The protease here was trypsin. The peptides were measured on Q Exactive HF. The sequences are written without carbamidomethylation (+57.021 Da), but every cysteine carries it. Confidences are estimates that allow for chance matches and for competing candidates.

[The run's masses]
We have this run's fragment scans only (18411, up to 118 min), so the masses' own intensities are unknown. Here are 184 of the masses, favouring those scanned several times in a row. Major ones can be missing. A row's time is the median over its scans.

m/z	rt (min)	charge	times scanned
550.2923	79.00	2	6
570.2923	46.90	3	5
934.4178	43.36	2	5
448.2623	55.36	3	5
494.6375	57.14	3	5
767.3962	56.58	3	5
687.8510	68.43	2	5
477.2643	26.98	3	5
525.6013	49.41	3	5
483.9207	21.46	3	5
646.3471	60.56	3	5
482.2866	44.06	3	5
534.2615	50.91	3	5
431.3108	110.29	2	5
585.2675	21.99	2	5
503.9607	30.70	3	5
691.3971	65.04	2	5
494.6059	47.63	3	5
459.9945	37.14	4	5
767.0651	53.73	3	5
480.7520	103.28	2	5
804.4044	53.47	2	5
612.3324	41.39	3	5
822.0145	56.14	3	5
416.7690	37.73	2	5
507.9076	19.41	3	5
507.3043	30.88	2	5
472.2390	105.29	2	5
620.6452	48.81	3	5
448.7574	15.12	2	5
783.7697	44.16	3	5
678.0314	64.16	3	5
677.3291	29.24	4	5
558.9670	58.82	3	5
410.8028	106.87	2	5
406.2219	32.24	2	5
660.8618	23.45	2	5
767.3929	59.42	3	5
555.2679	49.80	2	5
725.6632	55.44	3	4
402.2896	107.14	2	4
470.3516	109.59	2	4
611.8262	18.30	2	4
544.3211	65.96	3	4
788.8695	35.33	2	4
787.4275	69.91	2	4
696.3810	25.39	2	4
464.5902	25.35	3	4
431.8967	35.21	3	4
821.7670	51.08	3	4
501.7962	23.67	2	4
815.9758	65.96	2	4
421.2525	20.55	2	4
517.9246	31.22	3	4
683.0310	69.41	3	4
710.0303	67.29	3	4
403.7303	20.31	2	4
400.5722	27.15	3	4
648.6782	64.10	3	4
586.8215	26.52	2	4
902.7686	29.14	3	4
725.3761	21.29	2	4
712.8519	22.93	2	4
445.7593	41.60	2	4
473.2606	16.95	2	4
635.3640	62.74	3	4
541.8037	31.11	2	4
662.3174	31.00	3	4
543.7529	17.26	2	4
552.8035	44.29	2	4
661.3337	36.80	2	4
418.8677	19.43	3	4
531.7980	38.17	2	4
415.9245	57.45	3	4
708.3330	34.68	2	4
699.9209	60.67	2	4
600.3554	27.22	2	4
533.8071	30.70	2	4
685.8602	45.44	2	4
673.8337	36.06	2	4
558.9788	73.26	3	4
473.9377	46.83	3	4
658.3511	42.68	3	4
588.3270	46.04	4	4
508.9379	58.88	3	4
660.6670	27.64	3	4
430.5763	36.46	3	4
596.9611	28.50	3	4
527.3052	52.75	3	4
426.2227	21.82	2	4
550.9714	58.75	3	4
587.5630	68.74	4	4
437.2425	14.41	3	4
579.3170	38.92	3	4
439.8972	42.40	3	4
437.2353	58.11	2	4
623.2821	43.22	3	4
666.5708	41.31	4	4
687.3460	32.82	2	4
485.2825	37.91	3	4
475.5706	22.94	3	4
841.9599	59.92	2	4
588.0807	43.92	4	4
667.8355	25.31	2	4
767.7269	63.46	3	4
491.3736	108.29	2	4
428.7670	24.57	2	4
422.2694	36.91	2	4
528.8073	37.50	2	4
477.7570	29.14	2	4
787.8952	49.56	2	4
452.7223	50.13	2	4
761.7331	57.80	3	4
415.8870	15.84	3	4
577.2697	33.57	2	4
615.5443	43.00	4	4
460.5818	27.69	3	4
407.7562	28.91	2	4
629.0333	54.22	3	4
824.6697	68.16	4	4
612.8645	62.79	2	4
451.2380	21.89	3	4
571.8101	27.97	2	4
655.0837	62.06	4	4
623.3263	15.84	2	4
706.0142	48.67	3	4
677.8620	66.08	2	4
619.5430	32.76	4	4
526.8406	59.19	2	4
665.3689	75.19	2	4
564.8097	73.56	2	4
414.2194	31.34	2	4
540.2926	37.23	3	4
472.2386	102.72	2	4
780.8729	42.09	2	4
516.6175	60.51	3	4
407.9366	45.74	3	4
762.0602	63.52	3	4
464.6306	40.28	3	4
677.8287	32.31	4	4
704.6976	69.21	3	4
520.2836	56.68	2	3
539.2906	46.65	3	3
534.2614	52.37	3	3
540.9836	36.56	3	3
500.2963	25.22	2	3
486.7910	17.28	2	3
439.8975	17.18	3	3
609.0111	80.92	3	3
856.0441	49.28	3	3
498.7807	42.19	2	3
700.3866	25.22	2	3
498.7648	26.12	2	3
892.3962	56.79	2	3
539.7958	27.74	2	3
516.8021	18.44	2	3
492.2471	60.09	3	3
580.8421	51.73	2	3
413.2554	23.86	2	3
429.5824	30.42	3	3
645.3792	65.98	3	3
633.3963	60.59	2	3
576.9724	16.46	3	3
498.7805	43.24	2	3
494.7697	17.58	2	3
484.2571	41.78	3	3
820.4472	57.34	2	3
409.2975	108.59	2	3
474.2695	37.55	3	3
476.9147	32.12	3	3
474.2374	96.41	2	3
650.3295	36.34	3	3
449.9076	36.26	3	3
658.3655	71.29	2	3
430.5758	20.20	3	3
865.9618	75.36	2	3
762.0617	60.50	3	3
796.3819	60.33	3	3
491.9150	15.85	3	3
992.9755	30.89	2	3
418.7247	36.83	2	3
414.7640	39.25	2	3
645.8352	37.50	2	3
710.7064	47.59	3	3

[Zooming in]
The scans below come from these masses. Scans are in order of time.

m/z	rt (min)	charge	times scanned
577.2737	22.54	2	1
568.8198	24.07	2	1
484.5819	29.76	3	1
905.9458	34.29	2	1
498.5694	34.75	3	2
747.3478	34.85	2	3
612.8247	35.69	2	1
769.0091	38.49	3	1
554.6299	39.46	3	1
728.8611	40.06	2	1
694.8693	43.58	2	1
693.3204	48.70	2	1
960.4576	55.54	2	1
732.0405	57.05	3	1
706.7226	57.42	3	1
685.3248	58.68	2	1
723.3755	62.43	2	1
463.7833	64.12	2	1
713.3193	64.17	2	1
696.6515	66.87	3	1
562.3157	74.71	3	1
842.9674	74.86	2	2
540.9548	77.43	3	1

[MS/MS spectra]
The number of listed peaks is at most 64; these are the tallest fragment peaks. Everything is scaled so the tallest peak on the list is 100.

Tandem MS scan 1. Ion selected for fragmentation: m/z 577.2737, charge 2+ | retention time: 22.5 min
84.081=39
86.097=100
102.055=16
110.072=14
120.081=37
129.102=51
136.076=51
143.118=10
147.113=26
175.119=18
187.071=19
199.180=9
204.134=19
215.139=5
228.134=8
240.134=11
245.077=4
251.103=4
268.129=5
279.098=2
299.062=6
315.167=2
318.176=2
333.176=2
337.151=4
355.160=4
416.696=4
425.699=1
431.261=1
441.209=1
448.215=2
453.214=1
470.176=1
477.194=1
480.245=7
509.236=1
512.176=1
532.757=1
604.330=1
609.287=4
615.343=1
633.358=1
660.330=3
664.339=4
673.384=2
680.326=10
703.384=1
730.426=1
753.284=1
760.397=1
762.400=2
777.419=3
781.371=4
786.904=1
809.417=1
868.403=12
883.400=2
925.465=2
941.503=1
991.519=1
Labelled peaks: 147.113 is y1 +K; 204.134 is y2 +G; 333.176 is y3 +E; 480.245 is y4 +F; 609.287 is y5 +E; 680.326 is y6 +A; 781.371 is y7 +T; 868.403 is y8 +S; 187.071 is b2 +EG; 129.102 is y1-H2O; 315.167 is y3-H2O; 425.699 is y8-H2O++; 268.129 is b3-H2O; 355.160 is b4-H2O; 102.055 is a1; 84.081 is K-NH3 immonium; 120.081 is F immonium
Likeliest peptide: EGVSTAEFEGK - 0.99

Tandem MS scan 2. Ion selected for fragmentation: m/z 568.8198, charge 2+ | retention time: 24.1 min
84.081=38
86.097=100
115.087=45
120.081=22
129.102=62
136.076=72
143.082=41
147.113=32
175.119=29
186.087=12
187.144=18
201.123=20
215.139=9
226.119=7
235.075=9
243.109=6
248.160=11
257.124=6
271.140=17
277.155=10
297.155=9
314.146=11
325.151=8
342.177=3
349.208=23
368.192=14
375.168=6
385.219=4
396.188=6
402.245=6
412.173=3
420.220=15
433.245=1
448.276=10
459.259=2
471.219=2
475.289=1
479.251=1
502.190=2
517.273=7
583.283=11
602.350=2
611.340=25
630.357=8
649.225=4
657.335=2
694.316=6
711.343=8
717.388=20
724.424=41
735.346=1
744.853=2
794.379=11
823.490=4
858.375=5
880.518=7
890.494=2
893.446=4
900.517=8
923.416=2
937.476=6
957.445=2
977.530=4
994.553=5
Labelled peaks: 147.113 is y1 +K; 248.160 is y2 +T; 349.208 is y3 +T; 448.276 is y4 +V; 611.340 is y5 +Y; 724.424 is y6 +I; 823.490 is y7 +V; 880.518 is y8 +G; 994.553 is y9 +N; 143.082 is b2 +AA; 257.124 is b3 +N; 314.146 is b4 +G; 129.102 is y1-H2O; 977.530 is y9-NH3; 396.188 is b5-NH3; 115.087 is a2; 186.087 is internal AN; 201.123 is internal VT; 243.109 is internal ANG; 271.140 is internal NGV; 277.155 is internal IY; 342.177 is internal ANGV; 433.245 is internal GVIY; 475.289 is internal VIYV; 84.081 is K-NH3 immonium; 86.097 is L/I immonium; 136.076 is Y immonium
Likeliest peptide: AANGVIYVTTK - 0.99

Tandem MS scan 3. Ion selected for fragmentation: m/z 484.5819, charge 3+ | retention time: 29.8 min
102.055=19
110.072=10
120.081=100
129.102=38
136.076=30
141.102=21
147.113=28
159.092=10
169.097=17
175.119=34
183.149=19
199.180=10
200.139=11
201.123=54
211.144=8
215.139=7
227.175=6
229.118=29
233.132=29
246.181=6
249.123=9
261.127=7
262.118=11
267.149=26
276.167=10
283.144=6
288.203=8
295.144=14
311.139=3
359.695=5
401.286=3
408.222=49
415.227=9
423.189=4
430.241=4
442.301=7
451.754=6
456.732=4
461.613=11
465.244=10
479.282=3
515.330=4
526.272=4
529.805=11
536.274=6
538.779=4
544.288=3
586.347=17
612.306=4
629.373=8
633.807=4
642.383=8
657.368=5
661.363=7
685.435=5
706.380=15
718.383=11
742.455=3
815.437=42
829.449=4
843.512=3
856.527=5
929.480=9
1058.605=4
Labelled peaks: 175.119 is y1 +R; 661.363 is y6; 718.383 is y7 +G; 359.695 is y7++; 815.437 is y8 +P; 408.222 is y8++; 929.480 is y9 +N; 465.244 is y9++; 538.779 is y10++ +F; 612.306 is y11++ +F; 229.118 is b2 +VE; 456.732 is y9-NH3++; 201.123 is a2; 262.118 is internal FN; 267.149 is internal FF-CO; 295.144 is internal FF; 102.055 is E immonium; 120.081 is F immonium
Likeliest peptide: VEFFNPGGSVKDR - 0.99

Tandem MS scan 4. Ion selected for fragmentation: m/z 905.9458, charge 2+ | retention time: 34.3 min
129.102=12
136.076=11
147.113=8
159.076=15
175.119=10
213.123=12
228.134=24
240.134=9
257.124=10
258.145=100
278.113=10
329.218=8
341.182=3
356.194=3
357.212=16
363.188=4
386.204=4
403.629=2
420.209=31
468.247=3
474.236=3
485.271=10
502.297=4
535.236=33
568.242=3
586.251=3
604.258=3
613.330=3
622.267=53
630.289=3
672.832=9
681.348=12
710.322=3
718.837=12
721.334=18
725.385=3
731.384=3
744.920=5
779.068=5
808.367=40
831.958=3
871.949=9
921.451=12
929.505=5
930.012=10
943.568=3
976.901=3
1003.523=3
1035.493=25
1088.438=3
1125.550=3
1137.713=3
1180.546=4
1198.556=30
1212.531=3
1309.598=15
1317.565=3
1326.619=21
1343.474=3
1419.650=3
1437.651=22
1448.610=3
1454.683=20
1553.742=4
Labelled peaks: 147.113 is y1 +K; 363.188 is y3 +SE; 420.209 is y4 +G; 535.236 is y5 +N(deam); 622.267 is y6 +S; 721.334 is y7 +V; 808.367 is y8 +S; 921.451 is y9 +L; 1035.493 is y10 +N; 1198.556 is y11 +Y; 1326.619 is y12 +Q; 1454.683 is y13 +Q; 1553.742 is y14 +V; 159.076 is b2 +TG; 258.145 is b3 +V; 357.212 is b4 +V; 485.271 is b5 +Q; 613.330 is b6 +Q; 1003.523 is b9 +YNL; 129.102 is y1-H2O; 604.258 is y6-H2O; 1180.546 is y11-H2O; 1309.598 is y12-NH3; 1437.651 is y13-NH3; 718.837 is y13-H2O++; 240.134 is b3-H2O; 468.247 is b5-NH3; 329.218 is a4; 228.134 is internal VQ; 257.124 is internal QQ; 278.113 is internal YN; 356.194 is internal VQQ; 136.076 is Y immonium
Likeliest peptide: TGVVQQYNLSVSN(deam)GSEK - 0.99

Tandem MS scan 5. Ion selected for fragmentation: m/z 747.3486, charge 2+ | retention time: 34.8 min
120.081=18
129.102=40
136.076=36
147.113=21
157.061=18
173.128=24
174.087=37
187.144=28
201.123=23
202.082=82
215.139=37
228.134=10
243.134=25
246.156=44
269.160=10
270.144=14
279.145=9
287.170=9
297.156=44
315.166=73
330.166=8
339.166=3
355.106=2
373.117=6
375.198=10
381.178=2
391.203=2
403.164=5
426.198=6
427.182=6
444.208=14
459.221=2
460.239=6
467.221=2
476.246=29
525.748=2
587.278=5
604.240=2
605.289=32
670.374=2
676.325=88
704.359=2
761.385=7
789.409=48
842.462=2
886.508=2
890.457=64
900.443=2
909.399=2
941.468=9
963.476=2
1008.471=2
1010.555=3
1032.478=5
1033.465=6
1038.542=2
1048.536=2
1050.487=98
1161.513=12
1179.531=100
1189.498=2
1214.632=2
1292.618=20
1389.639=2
Labelled peaks: 246.156 is y2 +AR; 375.198 is y3 +E; 476.246 is y4 +T; 605.289 is y5 +E; 676.325 is y6 +A; 789.409 is y7 +L; 890.457 is y8 +T; 1050.487 is y9 +C; 525.748 is y9++; 1179.531 is y10 +E; 1292.618 is y11 +L; 202.082 is b2 +NS; 315.166 is b3 +L; 444.208 is b4 +E; 604.240 is b5 +C; 459.221 is y4-NH3; 587.278 is y5-H2O; 1032.478 is y9-H2O; 1033.465 is y9-NH3; 1161.513 is y10-H2O; 297.156 is b3-H2O; 426.198 is b4-H2O; 427.182 is b4-NH3; 174.087 is a2; 287.170 is a3; 173.128 is internal SL-CO; 187.144 is internal TL-CO; 201.123 is internal SL; 215.139 is internal TL; 243.134 is internal LE; 330.166 is internal SLE; 403.164 is internal LEC
Likeliest peptide: NSLECTLAETEAR - 0.99

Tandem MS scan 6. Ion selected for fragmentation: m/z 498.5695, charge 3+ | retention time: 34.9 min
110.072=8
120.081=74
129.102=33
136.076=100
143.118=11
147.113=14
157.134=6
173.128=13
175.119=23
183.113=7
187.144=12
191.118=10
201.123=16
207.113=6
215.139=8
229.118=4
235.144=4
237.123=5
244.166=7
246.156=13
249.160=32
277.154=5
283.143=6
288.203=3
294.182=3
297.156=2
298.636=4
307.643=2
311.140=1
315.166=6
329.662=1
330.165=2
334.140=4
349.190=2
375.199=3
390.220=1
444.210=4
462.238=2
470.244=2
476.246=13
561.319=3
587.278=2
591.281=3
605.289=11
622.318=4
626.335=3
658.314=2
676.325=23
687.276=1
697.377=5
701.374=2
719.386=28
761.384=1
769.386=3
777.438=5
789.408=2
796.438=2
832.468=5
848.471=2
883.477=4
The same neutral mass as scan 5, in a different charge state and at about the same time. The peaks in common include that scan's b3, b4, y2, y3, y4, y5, y6 and y7.
Labelled peaks: 175.119 is y1 +R; 246.156 is y2 +A; 375.199 is y3 +E; 476.246 is y4 +T; 605.289 is y5 +E; 676.325 is y6 +A; 789.408 is y7 +L; 315.166 is b3 +NSL; 444.210 is b4 +E; 587.278 is y5-H2O; 658.314 is y6-H2O; 329.662 is y6-H2O++; 297.156 is b3-H2O; 687.276 is b6-H2O
Likeliest peptide: NSLECTLAETEAR - 0.99

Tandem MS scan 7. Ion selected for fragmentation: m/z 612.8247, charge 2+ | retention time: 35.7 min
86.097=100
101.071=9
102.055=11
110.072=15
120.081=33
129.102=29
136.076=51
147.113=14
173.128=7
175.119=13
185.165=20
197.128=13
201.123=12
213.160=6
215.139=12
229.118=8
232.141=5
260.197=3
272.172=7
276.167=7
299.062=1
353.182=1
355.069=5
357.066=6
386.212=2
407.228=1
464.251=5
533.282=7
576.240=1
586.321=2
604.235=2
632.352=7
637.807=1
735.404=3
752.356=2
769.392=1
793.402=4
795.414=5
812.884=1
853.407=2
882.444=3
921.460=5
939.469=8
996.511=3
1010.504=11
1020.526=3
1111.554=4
Labelled peaks: 175.119 is y1 +R; 272.172 is y2 +P; 386.212 is y3 +N; 533.282 is y4 +F; 632.352 is y5 +V; 795.414 is y6 +Y; 882.444 is y7 +S; 939.469 is y8 +G; 1010.504 is y9 +A; 1111.554 is y10 +T; 215.139 is b2 +IT; 921.460 is y8-H2O; 197.128 is b2-H2O; 86.097 is L/I immonium; 120.081 is F immonium; 136.076 is Y immonium
Likeliest peptide: ITAGSYVFNPR - 0.99

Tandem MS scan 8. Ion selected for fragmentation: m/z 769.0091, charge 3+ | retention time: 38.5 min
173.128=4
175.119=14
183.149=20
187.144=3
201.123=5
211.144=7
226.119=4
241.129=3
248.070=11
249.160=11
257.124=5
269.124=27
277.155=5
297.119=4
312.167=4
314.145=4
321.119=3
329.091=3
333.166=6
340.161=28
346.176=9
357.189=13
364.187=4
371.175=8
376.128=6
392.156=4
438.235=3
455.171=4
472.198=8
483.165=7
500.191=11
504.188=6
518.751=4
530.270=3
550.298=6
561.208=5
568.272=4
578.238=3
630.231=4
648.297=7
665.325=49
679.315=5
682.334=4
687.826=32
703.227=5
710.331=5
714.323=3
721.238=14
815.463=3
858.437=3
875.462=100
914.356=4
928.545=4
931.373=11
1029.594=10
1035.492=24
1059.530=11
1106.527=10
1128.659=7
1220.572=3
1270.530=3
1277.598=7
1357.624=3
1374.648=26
Labelled peaks: 175.119 is y1 +R; 568.272 is y4 +TYE; 665.325 is y5 +P; 333.166 is y5++; 875.462 is y7 +PL; 438.235 is y7++; 1035.492 is y8 +C; 1106.527 is y9 +A; 1220.572 is y10 +N; 1277.598 is y11 +G; 1374.648 is y12 +P; 687.826 is y12++; 248.070 is b2 +SC; 376.128 is b3 +Q; 504.188 is b4 +Q; 561.208 is b5 +G; 721.238 is b6 +C; 931.373 is b8 +PL; 1270.530 is b12; 648.297 is y5-NH3; 858.437 is y7-NH3; 1357.624 is y12-NH3; 679.315 is y12-NH3++; 703.227 is b6-H2O; 914.356 is b8-NH3; 183.149 is internal PL-CO; 211.144 is internal PL; 257.124 is internal QQ; 269.124 is internal PGN; 314.145 is internal QQG; 340.161 is internal PGNA; 371.175 is internal CPL; 500.191 is internal PGNAC; 550.298 is internal PLPGNA
Likeliest peptide: SCQQGCPLPGNACPLPTYER - 0.99

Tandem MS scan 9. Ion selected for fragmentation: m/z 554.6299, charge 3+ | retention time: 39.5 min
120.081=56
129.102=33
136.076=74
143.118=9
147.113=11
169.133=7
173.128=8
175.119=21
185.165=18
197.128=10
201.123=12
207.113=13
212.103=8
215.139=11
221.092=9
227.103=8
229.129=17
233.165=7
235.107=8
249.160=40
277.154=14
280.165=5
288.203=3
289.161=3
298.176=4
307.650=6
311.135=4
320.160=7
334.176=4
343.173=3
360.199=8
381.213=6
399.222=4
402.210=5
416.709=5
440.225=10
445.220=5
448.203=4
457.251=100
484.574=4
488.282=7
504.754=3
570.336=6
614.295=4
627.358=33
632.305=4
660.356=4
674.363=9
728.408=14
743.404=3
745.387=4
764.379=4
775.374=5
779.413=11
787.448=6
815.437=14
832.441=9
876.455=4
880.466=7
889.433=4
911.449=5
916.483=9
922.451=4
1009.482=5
Labelled peaks: 175.119 is y1 +R; 360.199 is y3 +NA; 457.251 is y4 +P; 229.129 is y4++; 570.336 is y5 +I; 627.358 is y6 +G; 728.408 is y7 +T; 815.437 is y8 +S; 916.483 is y9 +T; 277.154 is b2 +YL; 334.176 is b3 +G; 632.305 is b6 +NPS; 745.387 is b7 +L; 343.173 is y3-NH3; 440.225 is y4-NH3; 614.295 is b6-H2O; 249.160 is a2; 173.128 is internal SL-CO; 197.128 is internal LT-H2O; 201.123 is internal SL; 212.103 is internal NP; 215.139 is internal LT; 280.165 is internal PSL-H2O; 298.176 is internal PSL; 399.222 is internal PSLT; 136.076 is Y immonium
Likeliest peptide: YLGNPSLTSTGIPNAR via the M+1 peak - 0.99

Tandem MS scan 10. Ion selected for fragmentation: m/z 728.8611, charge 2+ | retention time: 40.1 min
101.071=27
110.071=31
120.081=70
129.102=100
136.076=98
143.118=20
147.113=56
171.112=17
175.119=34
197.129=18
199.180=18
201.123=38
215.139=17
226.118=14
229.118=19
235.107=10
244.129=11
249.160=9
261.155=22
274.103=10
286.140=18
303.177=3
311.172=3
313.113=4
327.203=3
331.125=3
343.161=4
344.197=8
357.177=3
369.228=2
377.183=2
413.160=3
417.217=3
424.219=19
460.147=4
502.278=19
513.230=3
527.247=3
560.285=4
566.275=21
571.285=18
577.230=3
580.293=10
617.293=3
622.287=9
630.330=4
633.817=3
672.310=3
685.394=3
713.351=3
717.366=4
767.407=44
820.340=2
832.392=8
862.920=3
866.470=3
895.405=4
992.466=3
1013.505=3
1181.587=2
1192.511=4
Labelled peaks: 147.113 is y1 +K; 261.155 is y2 +N; 424.219 is y3 +Y; 571.285 is y4 +F; 767.407 is y6 +PV; 866.470 is y7 +V; 1013.505 is y8 +M(ox); 672.310 is y12++; 171.112 is b2 +IG; 286.140 is b3 +D; 129.102 is y1-H2O; 244.129 is y2-NH3; 527.247 is b6-CH4SO; 143.118 is a2; 197.129 is internal VP; 274.103 is internal GDT; 331.125 is internal GDTG; 344.197 is internal PVF; 120.081 is F immonium; 136.076 is Y immonium
Likeliest peptide: IGDTGM(ox)VPVFYNK - 0.95

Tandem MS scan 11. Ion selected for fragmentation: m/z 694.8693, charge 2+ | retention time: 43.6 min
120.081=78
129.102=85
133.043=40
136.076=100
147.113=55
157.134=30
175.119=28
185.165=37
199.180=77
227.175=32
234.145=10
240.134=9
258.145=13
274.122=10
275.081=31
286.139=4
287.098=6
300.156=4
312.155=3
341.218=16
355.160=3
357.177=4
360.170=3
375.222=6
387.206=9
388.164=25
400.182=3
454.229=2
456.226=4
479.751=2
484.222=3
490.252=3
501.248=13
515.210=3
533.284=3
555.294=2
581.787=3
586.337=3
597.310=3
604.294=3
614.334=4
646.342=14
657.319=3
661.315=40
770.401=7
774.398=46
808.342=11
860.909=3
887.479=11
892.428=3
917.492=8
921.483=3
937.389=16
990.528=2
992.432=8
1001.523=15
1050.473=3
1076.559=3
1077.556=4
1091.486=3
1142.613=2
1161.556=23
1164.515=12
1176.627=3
Labelled peaks: 147.113 is y1 +K; 375.222 is y3 +VE; 490.252 is y4 +D; 604.294 is y5 +N; 661.315 is y6 +G; 774.398 is y7 +L; 887.479 is y8 +L; 1001.523 is y9 +N; 1161.556 is y10 +C; 227.175 is b2 +IL; 387.206 is b3 +C; 501.248 is b4 +N; 614.334 is b5 +L; 129.102 is y1-H2O; 258.145 is y2-H2O; 484.222 is b4-NH3; 597.310 is b5-NH3; 199.180 is a2; 586.337 is a5; 287.098 is internal GND; 341.218 is internal NLL; 388.164 is internal LCN; 400.182 is internal LGND; 133.043 is C(cam) immonium
Likeliest peptide: ILCNLLGNDVEK via the M+1 peak - 0.99

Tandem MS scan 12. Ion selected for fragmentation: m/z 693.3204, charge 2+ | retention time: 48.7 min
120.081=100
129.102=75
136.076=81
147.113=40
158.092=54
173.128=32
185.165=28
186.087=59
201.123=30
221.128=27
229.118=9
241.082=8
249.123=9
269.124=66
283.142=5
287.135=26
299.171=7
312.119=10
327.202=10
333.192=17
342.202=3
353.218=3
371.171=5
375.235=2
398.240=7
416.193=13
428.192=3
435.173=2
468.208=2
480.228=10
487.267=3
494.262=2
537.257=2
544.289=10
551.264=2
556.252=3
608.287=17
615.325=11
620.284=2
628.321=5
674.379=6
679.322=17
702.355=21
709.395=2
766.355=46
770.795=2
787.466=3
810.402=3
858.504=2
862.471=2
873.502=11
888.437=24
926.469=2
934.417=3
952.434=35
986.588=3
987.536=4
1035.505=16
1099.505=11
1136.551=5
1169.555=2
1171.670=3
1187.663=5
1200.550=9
Labelled peaks: 147.113 is y1 +K; 333.192 is y2 +W; 480.228 is y3 +M(ox); 551.264 is y4 +A; 608.287 is y5 +G; 679.322 is y6 +A; 766.355 is y7 +S; 952.434 is y8 +W; 1099.505 is y9 +F; 1200.550 is y10 +T; 186.087 is b2 +NA; 287.135 is b3 +T; 620.284 is b5 +FW; 129.102 is y1-H2O; 487.267 is y4-CH4SO; 544.289 is y5-CH4SO; 615.325 is y6-CH4SO; 702.355 is y7-CH4SO; 888.437 is y8-CH4SO; 934.417 is y8-H2O; 468.208 is y8-NH3++; 1035.505 is y9-CH4SO; 1136.551 is y10-CH4SO; 269.124 is b3-H2O; 416.193 is b4-H2O; 158.092 is a2; 221.128 is internal TF-CO; 249.123 is internal TF; 120.081 is F immonium
Likeliest peptide: NATFWSAGAM(ox)WK - 0.99

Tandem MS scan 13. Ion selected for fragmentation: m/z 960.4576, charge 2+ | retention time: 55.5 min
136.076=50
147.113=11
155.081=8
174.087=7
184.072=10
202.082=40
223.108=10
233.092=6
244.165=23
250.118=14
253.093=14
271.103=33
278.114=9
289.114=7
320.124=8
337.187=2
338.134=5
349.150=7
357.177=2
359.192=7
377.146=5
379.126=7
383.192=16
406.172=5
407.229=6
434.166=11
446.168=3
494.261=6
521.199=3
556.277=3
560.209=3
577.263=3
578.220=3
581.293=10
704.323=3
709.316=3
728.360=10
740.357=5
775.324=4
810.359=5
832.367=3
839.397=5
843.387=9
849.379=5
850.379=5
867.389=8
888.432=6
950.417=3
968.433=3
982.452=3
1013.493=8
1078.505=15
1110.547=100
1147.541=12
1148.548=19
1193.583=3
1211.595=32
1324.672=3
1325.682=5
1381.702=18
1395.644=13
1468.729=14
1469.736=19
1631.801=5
Labelled peaks: 147.113 is y1 +K; 244.165 is y2 +P; 407.229 is y3 +Y; 494.261 is y4 +S; 581.293 is y5 +S; 728.360 is y6 +F; 843.387 is y7 +D; 1013.493 is y9 +GI; 1110.547 is y10 +P; 1211.595 is y11 +T; 1324.672 is y12 +L; 1381.702 is y13 +G; 1468.729 is y14 +S; 1631.801 is y15 +Y; 202.082 is b2 +NS; 289.114 is b3 +S; 709.316 is b7; 810.359 is b8 +T; 1193.583 is y11-H2O; 184.072 is b2-H2O; 271.103 is b3-H2O; 434.166 is b4-H2O; 521.199 is b5-H2O; 578.220 is b6-H2O; 174.087 is a2; 155.081 is internal PG; 320.124 is internal SSY-H2O; 338.134 is internal SSY; 359.192 is internal SGLT; 383.192 is internal PGID; 136.076 is Y immonium; 1469.736 is y14 13C
Likeliest peptide: NSSYSGLTPGIDFSSYPK - 0.99

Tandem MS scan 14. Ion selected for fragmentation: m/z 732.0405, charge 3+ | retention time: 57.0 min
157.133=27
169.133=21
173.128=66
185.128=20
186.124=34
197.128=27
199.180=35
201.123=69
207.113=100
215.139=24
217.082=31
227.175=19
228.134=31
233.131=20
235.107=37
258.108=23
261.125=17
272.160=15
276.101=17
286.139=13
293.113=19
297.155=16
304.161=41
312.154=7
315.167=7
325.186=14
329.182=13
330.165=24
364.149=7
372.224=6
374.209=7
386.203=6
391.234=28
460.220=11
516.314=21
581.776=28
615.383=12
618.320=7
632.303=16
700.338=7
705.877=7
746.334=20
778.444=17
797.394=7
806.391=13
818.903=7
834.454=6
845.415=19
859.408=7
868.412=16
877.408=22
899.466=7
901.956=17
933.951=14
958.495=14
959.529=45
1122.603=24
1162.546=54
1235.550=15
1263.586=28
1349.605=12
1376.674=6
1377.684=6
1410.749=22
Labelled peaks: 516.314 is y5; 615.383 is y6 +V; 778.444 is y7 +Y; 1410.749 is y12; 705.877 is y12++; 235.107 is b2 +SF; 315.167 is y3-NH3; 207.113 is a2
Likeliest peptide: SFYEAGKPVYCIYVAIGQK via the M+1 peak - 0.75

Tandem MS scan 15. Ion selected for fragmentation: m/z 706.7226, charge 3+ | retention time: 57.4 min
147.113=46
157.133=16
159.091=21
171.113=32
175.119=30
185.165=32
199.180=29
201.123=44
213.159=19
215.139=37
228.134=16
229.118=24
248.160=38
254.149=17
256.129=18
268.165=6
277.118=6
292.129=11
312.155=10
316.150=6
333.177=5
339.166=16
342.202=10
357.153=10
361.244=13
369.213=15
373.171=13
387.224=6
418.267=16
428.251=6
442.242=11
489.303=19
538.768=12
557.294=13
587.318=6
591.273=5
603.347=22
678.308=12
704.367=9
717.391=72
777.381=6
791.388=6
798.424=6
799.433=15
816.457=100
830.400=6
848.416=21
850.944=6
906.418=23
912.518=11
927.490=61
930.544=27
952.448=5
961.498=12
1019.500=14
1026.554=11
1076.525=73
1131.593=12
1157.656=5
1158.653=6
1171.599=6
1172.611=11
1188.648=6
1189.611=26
Labelled peaks: 147.113 is y1 +K; 248.160 is y2 +T; 361.244 is y3 +I; 418.267 is y4 +G; 489.303 is y5 +A; 603.347 is y6 +N; 717.391 is y7 +N; 816.457 is y8 +V; 1157.656 is y11 +DIL; 171.113 is b2 +AV; 428.251 is b4 +KE; 557.294 is b5 +E; 704.367 is b6 +F; 848.416 is b8 +GS; 961.498 is b9 +I; 1076.525 is b10 +D; 538.768 is b10++; 1189.611 is b11 +I; 850.944 is b16++; 201.123 is y4-NH3++; 799.433 is y8-NH3; 912.518 is y9-NH3; 830.400 is b8-H2O; 1171.599 is b11-H2O; 927.490 is b18-NH3++; 185.165 is internal LV-CO; 213.159 is internal LV; 215.139 is internal IT; 229.118 is internal ID; 277.118 is internal EF; 292.129 is internal FGS; 316.150 is internal SID; 342.202 is internal IDI; 357.153 is internal NNAG; 373.171 is internal GSID; 1158.653 is y11 13C
Likeliest peptide: AVKEEFGSIDILVNNAGITK - 0.99

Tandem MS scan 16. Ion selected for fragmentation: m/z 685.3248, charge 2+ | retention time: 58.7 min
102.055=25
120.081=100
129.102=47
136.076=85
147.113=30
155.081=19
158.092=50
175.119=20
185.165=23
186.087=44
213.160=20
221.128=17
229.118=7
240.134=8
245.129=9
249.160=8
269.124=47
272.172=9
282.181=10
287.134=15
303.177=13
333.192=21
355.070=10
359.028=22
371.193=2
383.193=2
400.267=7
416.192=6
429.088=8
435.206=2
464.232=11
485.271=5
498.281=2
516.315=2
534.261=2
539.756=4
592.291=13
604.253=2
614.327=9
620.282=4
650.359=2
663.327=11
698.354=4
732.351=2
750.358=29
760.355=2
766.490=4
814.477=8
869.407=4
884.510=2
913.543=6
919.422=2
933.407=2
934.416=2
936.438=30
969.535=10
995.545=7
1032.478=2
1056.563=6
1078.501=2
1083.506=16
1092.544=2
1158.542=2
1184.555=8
Relative to scan 12, this peptide measures about 15.99 Da lighter. The peaks in common include that scan's b2, b3, b5, y1 and y2. Moved by the same mass: scan 12's y3 to 464.232, y5 to 592.291, y6 to 663.327, y7 to 750.358, y8 to 936.438.
Labelled peaks: 147.113 is y1 +K; 333.192 is y2 +W; 464.232 is y3 +M; 592.291 is y5 +GA; 663.327 is y6 +A; 750.358 is y7 +S; 936.438 is y8 +W; 1083.506 is y9 +F; 1184.555 is y10 +T; 186.087 is b2 +NA; 287.134 is b3 +T; 620.282 is b5 +FW; 129.102 is y1-H2O; 732.351 is y7-H2O; 269.124 is b3-H2O; 416.192 is b4-H2O; 158.092 is a2; 435.206 is internal TFW; 120.081 is F immonium
Likeliest peptide: NATFWSAGAMWK - 0.99

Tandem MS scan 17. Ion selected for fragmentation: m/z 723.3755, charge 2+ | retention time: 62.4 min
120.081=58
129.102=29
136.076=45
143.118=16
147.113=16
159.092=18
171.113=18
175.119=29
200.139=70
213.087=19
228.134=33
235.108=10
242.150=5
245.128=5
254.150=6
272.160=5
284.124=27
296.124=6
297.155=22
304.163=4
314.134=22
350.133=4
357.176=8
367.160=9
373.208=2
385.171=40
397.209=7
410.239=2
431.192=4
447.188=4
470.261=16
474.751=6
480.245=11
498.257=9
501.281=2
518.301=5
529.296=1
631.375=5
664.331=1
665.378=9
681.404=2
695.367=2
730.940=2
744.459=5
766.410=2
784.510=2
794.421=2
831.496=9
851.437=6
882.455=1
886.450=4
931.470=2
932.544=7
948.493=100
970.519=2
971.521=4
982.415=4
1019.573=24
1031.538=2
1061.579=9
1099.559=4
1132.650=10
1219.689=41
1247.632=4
Labelled peaks: 175.119 is y1 +R; 665.378 is y5; 794.421 is y6 +E; 851.437 is y7 +G; 948.493 is y8 +P; 474.751 is y8++; 1061.579 is y9 +L; 1247.632 is y11 +DA; 314.134 is b3 +TPD; 385.171 is b4 +A; 498.257 is b5 +L; 501.281 is y4-NH3; 931.470 is y8-NH3; 664.331 is y12-NH3++; 296.124 is b3-H2O; 367.160 is b4-H2O; 480.245 is b5-H2O; 171.113 is a2; 357.176 is a4; 470.261 is a5; 213.087 is internal PD; 245.128 is internal FP; 284.124 is internal PDA; 397.209 is internal PDAL; 431.192 is internal PGEF; 120.081 is F immonium
Likeliest peptide: TPDALPGEFPFVR - 0.99

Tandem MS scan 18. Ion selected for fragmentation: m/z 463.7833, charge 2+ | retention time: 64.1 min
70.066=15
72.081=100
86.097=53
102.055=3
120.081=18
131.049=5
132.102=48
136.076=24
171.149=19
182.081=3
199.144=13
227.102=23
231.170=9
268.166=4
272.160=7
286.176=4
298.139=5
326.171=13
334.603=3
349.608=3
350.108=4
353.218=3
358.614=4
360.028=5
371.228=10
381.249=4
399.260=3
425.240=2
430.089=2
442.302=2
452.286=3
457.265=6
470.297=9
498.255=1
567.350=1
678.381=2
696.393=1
Labelled peaks: 132.102 is y1 +L; 231.170 is y2 +V; 457.265 is y4 +PE; 199.144 is b2 +VV; 286.176 is b3 +S; 399.260 is b4 +L; 470.297 is b5 +A; 567.350 is b6 +P; 696.393 is b7 +E; 268.166 is b3-H2O; 381.249 is b4-H2O; 452.286 is b5-H2O; 678.381 is b7-H2O; 171.149 is a2; 442.302 is a5; 227.102 is internal PE; 272.160 is internal SLA; 298.139 is internal APE; 326.171 is internal PEV; 371.228 is internal VSLA; 70.066 is P immonium; 72.081 is V immonium; 86.097 is L/I immonium; 102.055 is E immonium
Likeliest peptide: VVSLAPEVL - 0.99

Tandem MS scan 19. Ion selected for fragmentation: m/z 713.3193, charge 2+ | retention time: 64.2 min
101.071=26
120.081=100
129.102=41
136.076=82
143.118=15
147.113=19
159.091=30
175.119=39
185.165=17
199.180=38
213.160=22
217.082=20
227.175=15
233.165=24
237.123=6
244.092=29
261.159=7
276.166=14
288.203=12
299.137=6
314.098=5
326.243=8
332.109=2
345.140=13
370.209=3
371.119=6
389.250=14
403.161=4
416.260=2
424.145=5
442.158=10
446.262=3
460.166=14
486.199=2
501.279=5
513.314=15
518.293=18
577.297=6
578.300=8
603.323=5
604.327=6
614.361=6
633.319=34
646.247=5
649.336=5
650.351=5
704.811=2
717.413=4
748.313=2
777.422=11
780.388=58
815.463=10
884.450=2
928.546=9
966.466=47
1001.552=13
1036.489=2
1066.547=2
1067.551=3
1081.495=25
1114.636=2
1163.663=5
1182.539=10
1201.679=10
Labelled peaks: 175.119 is y1 +R; 276.166 is y2 +T; 389.250 is y3 +I; 518.293 is y4 +E; 633.319 is y5 +D; 780.388 is y6 +F; 966.466 is y7 +W; 1081.495 is y8 +D; 1182.539 is y9 +T; 244.092 is b3 +AGD; 345.140 is b4 +T; 460.166 is b5 +D; 646.247 is b6 +W; 442.158 is b5-H2O; 101.071 is a2; 217.082 is internal DT; 314.098 is internal DTD-H2O; 332.109 is internal DTD; 403.161 is internal TDW; 120.081 is F immonium; 159.091 is W immonium
Likeliest peptide: AGDTDWFDEITR - 0.99

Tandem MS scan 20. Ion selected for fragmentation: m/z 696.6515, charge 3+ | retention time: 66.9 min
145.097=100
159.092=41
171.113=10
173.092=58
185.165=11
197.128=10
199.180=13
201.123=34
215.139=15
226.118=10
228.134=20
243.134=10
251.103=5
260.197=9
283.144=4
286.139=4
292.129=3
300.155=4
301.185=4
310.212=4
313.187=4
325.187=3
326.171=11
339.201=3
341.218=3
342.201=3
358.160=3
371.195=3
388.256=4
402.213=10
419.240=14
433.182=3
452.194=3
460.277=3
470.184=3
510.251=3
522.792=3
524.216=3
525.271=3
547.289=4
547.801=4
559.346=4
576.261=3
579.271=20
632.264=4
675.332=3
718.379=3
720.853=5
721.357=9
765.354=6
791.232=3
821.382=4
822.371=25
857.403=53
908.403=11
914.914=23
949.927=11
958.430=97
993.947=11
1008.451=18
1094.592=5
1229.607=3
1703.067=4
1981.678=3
Labelled peaks: 419.240 is y3 +PFR; 579.271 is y4 +C; 765.354 is y5 +W; 822.371 is y6 +G; 1008.451 is y7 +W; 720.853 is y10++ +RYI; 857.403 is y13++ +GTD; 914.914 is y14++ +N(deam); 958.430 is y15++ +S; 993.947 is y16++ +A; 173.092 is b2 +TA; 402.213 is y3-NH3; 145.097 is a2; 159.092 is W immonium; 721.357 is y10++ 13C
Likeliest peptide: TASN(deam)GTDRYIWGWCPFR - 0.99

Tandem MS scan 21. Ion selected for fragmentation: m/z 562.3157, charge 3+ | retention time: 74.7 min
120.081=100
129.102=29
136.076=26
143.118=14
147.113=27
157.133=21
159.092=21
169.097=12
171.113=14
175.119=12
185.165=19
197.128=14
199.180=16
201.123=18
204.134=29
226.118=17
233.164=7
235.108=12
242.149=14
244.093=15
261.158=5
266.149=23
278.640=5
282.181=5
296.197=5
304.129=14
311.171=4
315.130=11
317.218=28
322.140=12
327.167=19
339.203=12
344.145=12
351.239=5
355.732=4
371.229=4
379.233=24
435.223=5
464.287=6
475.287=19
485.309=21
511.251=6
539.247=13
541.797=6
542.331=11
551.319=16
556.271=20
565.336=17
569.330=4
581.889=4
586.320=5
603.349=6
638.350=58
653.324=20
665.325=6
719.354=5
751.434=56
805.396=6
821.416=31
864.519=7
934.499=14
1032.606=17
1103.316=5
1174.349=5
Labelled peaks: 147.113 is y1 +K; 204.134 is y2 +G; 317.218 is y3 +L; 464.287 is y4 +F; 551.319 is y5 +S; 638.350 is y6 +S; 751.434 is y7 +I; 864.519 is y8 +I; 1032.606 is y10 +PA; 565.336 is y11++ +P; 171.113 is b2 +LG; 242.149 is b3 +A; 556.271 is b6 +NEA; 653.324 is b7 +P; 821.416 is b9 +PA; 934.499 is b10 +I; 129.102 is y1-H2O; 539.247 is b6-NH3; 143.118 is a2; 169.097 is internal AP; 201.123 is internal IS; 233.164 is internal FL-CO; 235.108 is internal SF; 244.093 is internal NE; 261.158 is internal FL; 266.149 is internal APP; 282.181 is internal PAI; 304.129 is internal SSF-H2O; 315.130 is internal ANE; 322.140 is internal SSF; 379.233 is internal PPAI; 435.223 is internal ISSF; 569.330 is internal PAIISS; 120.081 is F immonium
Likeliest peptide: LGANEAPPAIISSFLGK - 0.99

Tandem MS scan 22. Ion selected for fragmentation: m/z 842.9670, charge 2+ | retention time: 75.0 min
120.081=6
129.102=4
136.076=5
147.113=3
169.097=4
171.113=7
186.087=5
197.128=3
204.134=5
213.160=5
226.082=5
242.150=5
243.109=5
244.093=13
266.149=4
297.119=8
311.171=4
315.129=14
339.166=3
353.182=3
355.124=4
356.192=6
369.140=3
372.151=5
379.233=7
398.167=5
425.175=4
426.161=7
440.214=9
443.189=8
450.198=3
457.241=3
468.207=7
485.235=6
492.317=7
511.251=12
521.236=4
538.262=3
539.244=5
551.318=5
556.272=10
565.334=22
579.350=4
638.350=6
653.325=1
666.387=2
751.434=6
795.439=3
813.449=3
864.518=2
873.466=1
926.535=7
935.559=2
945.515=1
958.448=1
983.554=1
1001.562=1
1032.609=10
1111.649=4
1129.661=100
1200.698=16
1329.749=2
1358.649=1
Same neutral mass as scan 21, in a different charge state and at about the same time. Shared peaks include that scan's y1, y2, y5, y6, y7, y8, y10 and y11++.
Labelled peaks: 147.113 is y1 +K; 204.134 is y2 +G; 551.318 is y5 +SFL; 638.350 is y6 +S; 751.434 is y7 +I; 864.518 is y8 +I; 935.559 is y9 +A; 1032.609 is y10 +P; 1129.661 is y11 +P; 565.334 is y11++; 1200.698 is y12 +A; 1329.749 is y13 +E; 171.113 is b2 +LG; 242.150 is b3 +A; 356.192 is b4 +N; 485.235 is b5 +E; 556.272 is b6 +A; 653.325 is b7 +P; 129.102 is y1-H2O; 1111.649 is y11-H2O; 339.166 is b4-NH3; 468.207 is b5-NH3; 538.262 is b6-H2O; 539.244 is b6-NH3; 457.241 is a5; 169.097 is internal AP; 186.087 is internal AN; 226.082 is internal NE-H2O; 243.109 is internal GAN; 244.093 is internal NE; 266.149 is internal APP; 297.119 is internal ANE-H2O; 315.129 is internal ANE; 372.151 is internal GANE; 379.233 is internal PPAI; 492.317 is internal PPAII; 579.350 is internal PPAIIS; 120.081 is F immonium
Likeliest peptide: LGANEAPPAIISSFLGK - 0.99

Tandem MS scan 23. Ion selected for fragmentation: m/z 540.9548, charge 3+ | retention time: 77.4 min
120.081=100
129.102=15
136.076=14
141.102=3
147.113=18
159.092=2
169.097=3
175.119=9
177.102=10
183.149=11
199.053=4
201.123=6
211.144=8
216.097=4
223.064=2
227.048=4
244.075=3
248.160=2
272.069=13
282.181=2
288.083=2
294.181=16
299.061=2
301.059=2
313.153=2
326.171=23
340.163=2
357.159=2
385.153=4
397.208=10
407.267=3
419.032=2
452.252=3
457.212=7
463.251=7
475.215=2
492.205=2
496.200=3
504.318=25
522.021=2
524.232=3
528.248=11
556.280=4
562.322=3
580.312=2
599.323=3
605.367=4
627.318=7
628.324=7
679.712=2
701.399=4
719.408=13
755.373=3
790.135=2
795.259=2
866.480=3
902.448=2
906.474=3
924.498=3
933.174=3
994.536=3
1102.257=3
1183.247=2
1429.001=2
Labelled peaks: 147.113 is y1 +K; 294.181 is y2 +F; 407.267 is y3 +L; 504.318 is y4 +P; 605.367 is y5 +T; 719.408 is y6 +N; 866.480 is y7 +F; 994.536 is y9 +AG; 169.097 is b2 +AP; 282.181 is b3 +L; 397.208 is b4 +D; 528.248 is b5 +M; 627.318 is b6 +V; 755.373 is b8 +AG; 902.448 is b9 +F; 129.102 is y1-H2O; 701.399 is y6-H2O; 906.474 is y8-NH3; 141.102 is a2; 599.323 is a6; 183.149 is internal PL-CO; 211.144 is internal PL; 216.097 is internal NT; 313.153 is internal NTP; 326.171 is internal PLD; 457.212 is internal PLDM; 556.280 is internal PLDMV; 120.081 is F immonium
Likeliest peptide: APLDMVAGFNTPLFK - 0.99

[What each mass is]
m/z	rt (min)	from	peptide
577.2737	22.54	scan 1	EGVSTAEFEGK
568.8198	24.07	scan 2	AANGVIYVTTK
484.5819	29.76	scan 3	VEFFNPGGSVKDR
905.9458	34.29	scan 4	TGVVQQYNLSVSN(deam)GSEK
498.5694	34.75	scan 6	NSLECTLAETEAR
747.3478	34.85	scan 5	NSLECTLAETEAR
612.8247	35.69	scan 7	ITAGSYVFNPR
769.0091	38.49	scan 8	SCQQGCPLPGNACPLPTYER
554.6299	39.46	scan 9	YLGNPSLTSTGIPNAR via the M+1 peak
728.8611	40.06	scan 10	IGDTGM(ox)VPVFYNK
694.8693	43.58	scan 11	ILCNLLGNDVEK via the M+1 peak
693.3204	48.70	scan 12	NATFWSAGAM(ox)WK
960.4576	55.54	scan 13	NSSYSGLTPGIDFSSYPK
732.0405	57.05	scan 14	SFYEAGKPVYCIYVAIGQK via the M+1 peak (uncertain)
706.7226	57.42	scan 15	AVKEEFGSIDILVNNAGITK
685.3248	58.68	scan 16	NATFWSAGAMWK
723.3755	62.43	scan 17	TPDALPGEFPFVR
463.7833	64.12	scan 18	VVSLAPEVL
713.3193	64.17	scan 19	AGDTDWFDEITR
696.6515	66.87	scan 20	TASN(deam)GTDRYIWGWCPFR
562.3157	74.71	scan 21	LGANEAPPAIISSFLGK
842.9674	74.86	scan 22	LGANEAPPAIISSFLGK
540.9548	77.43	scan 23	APLDMVAGFNTPLFK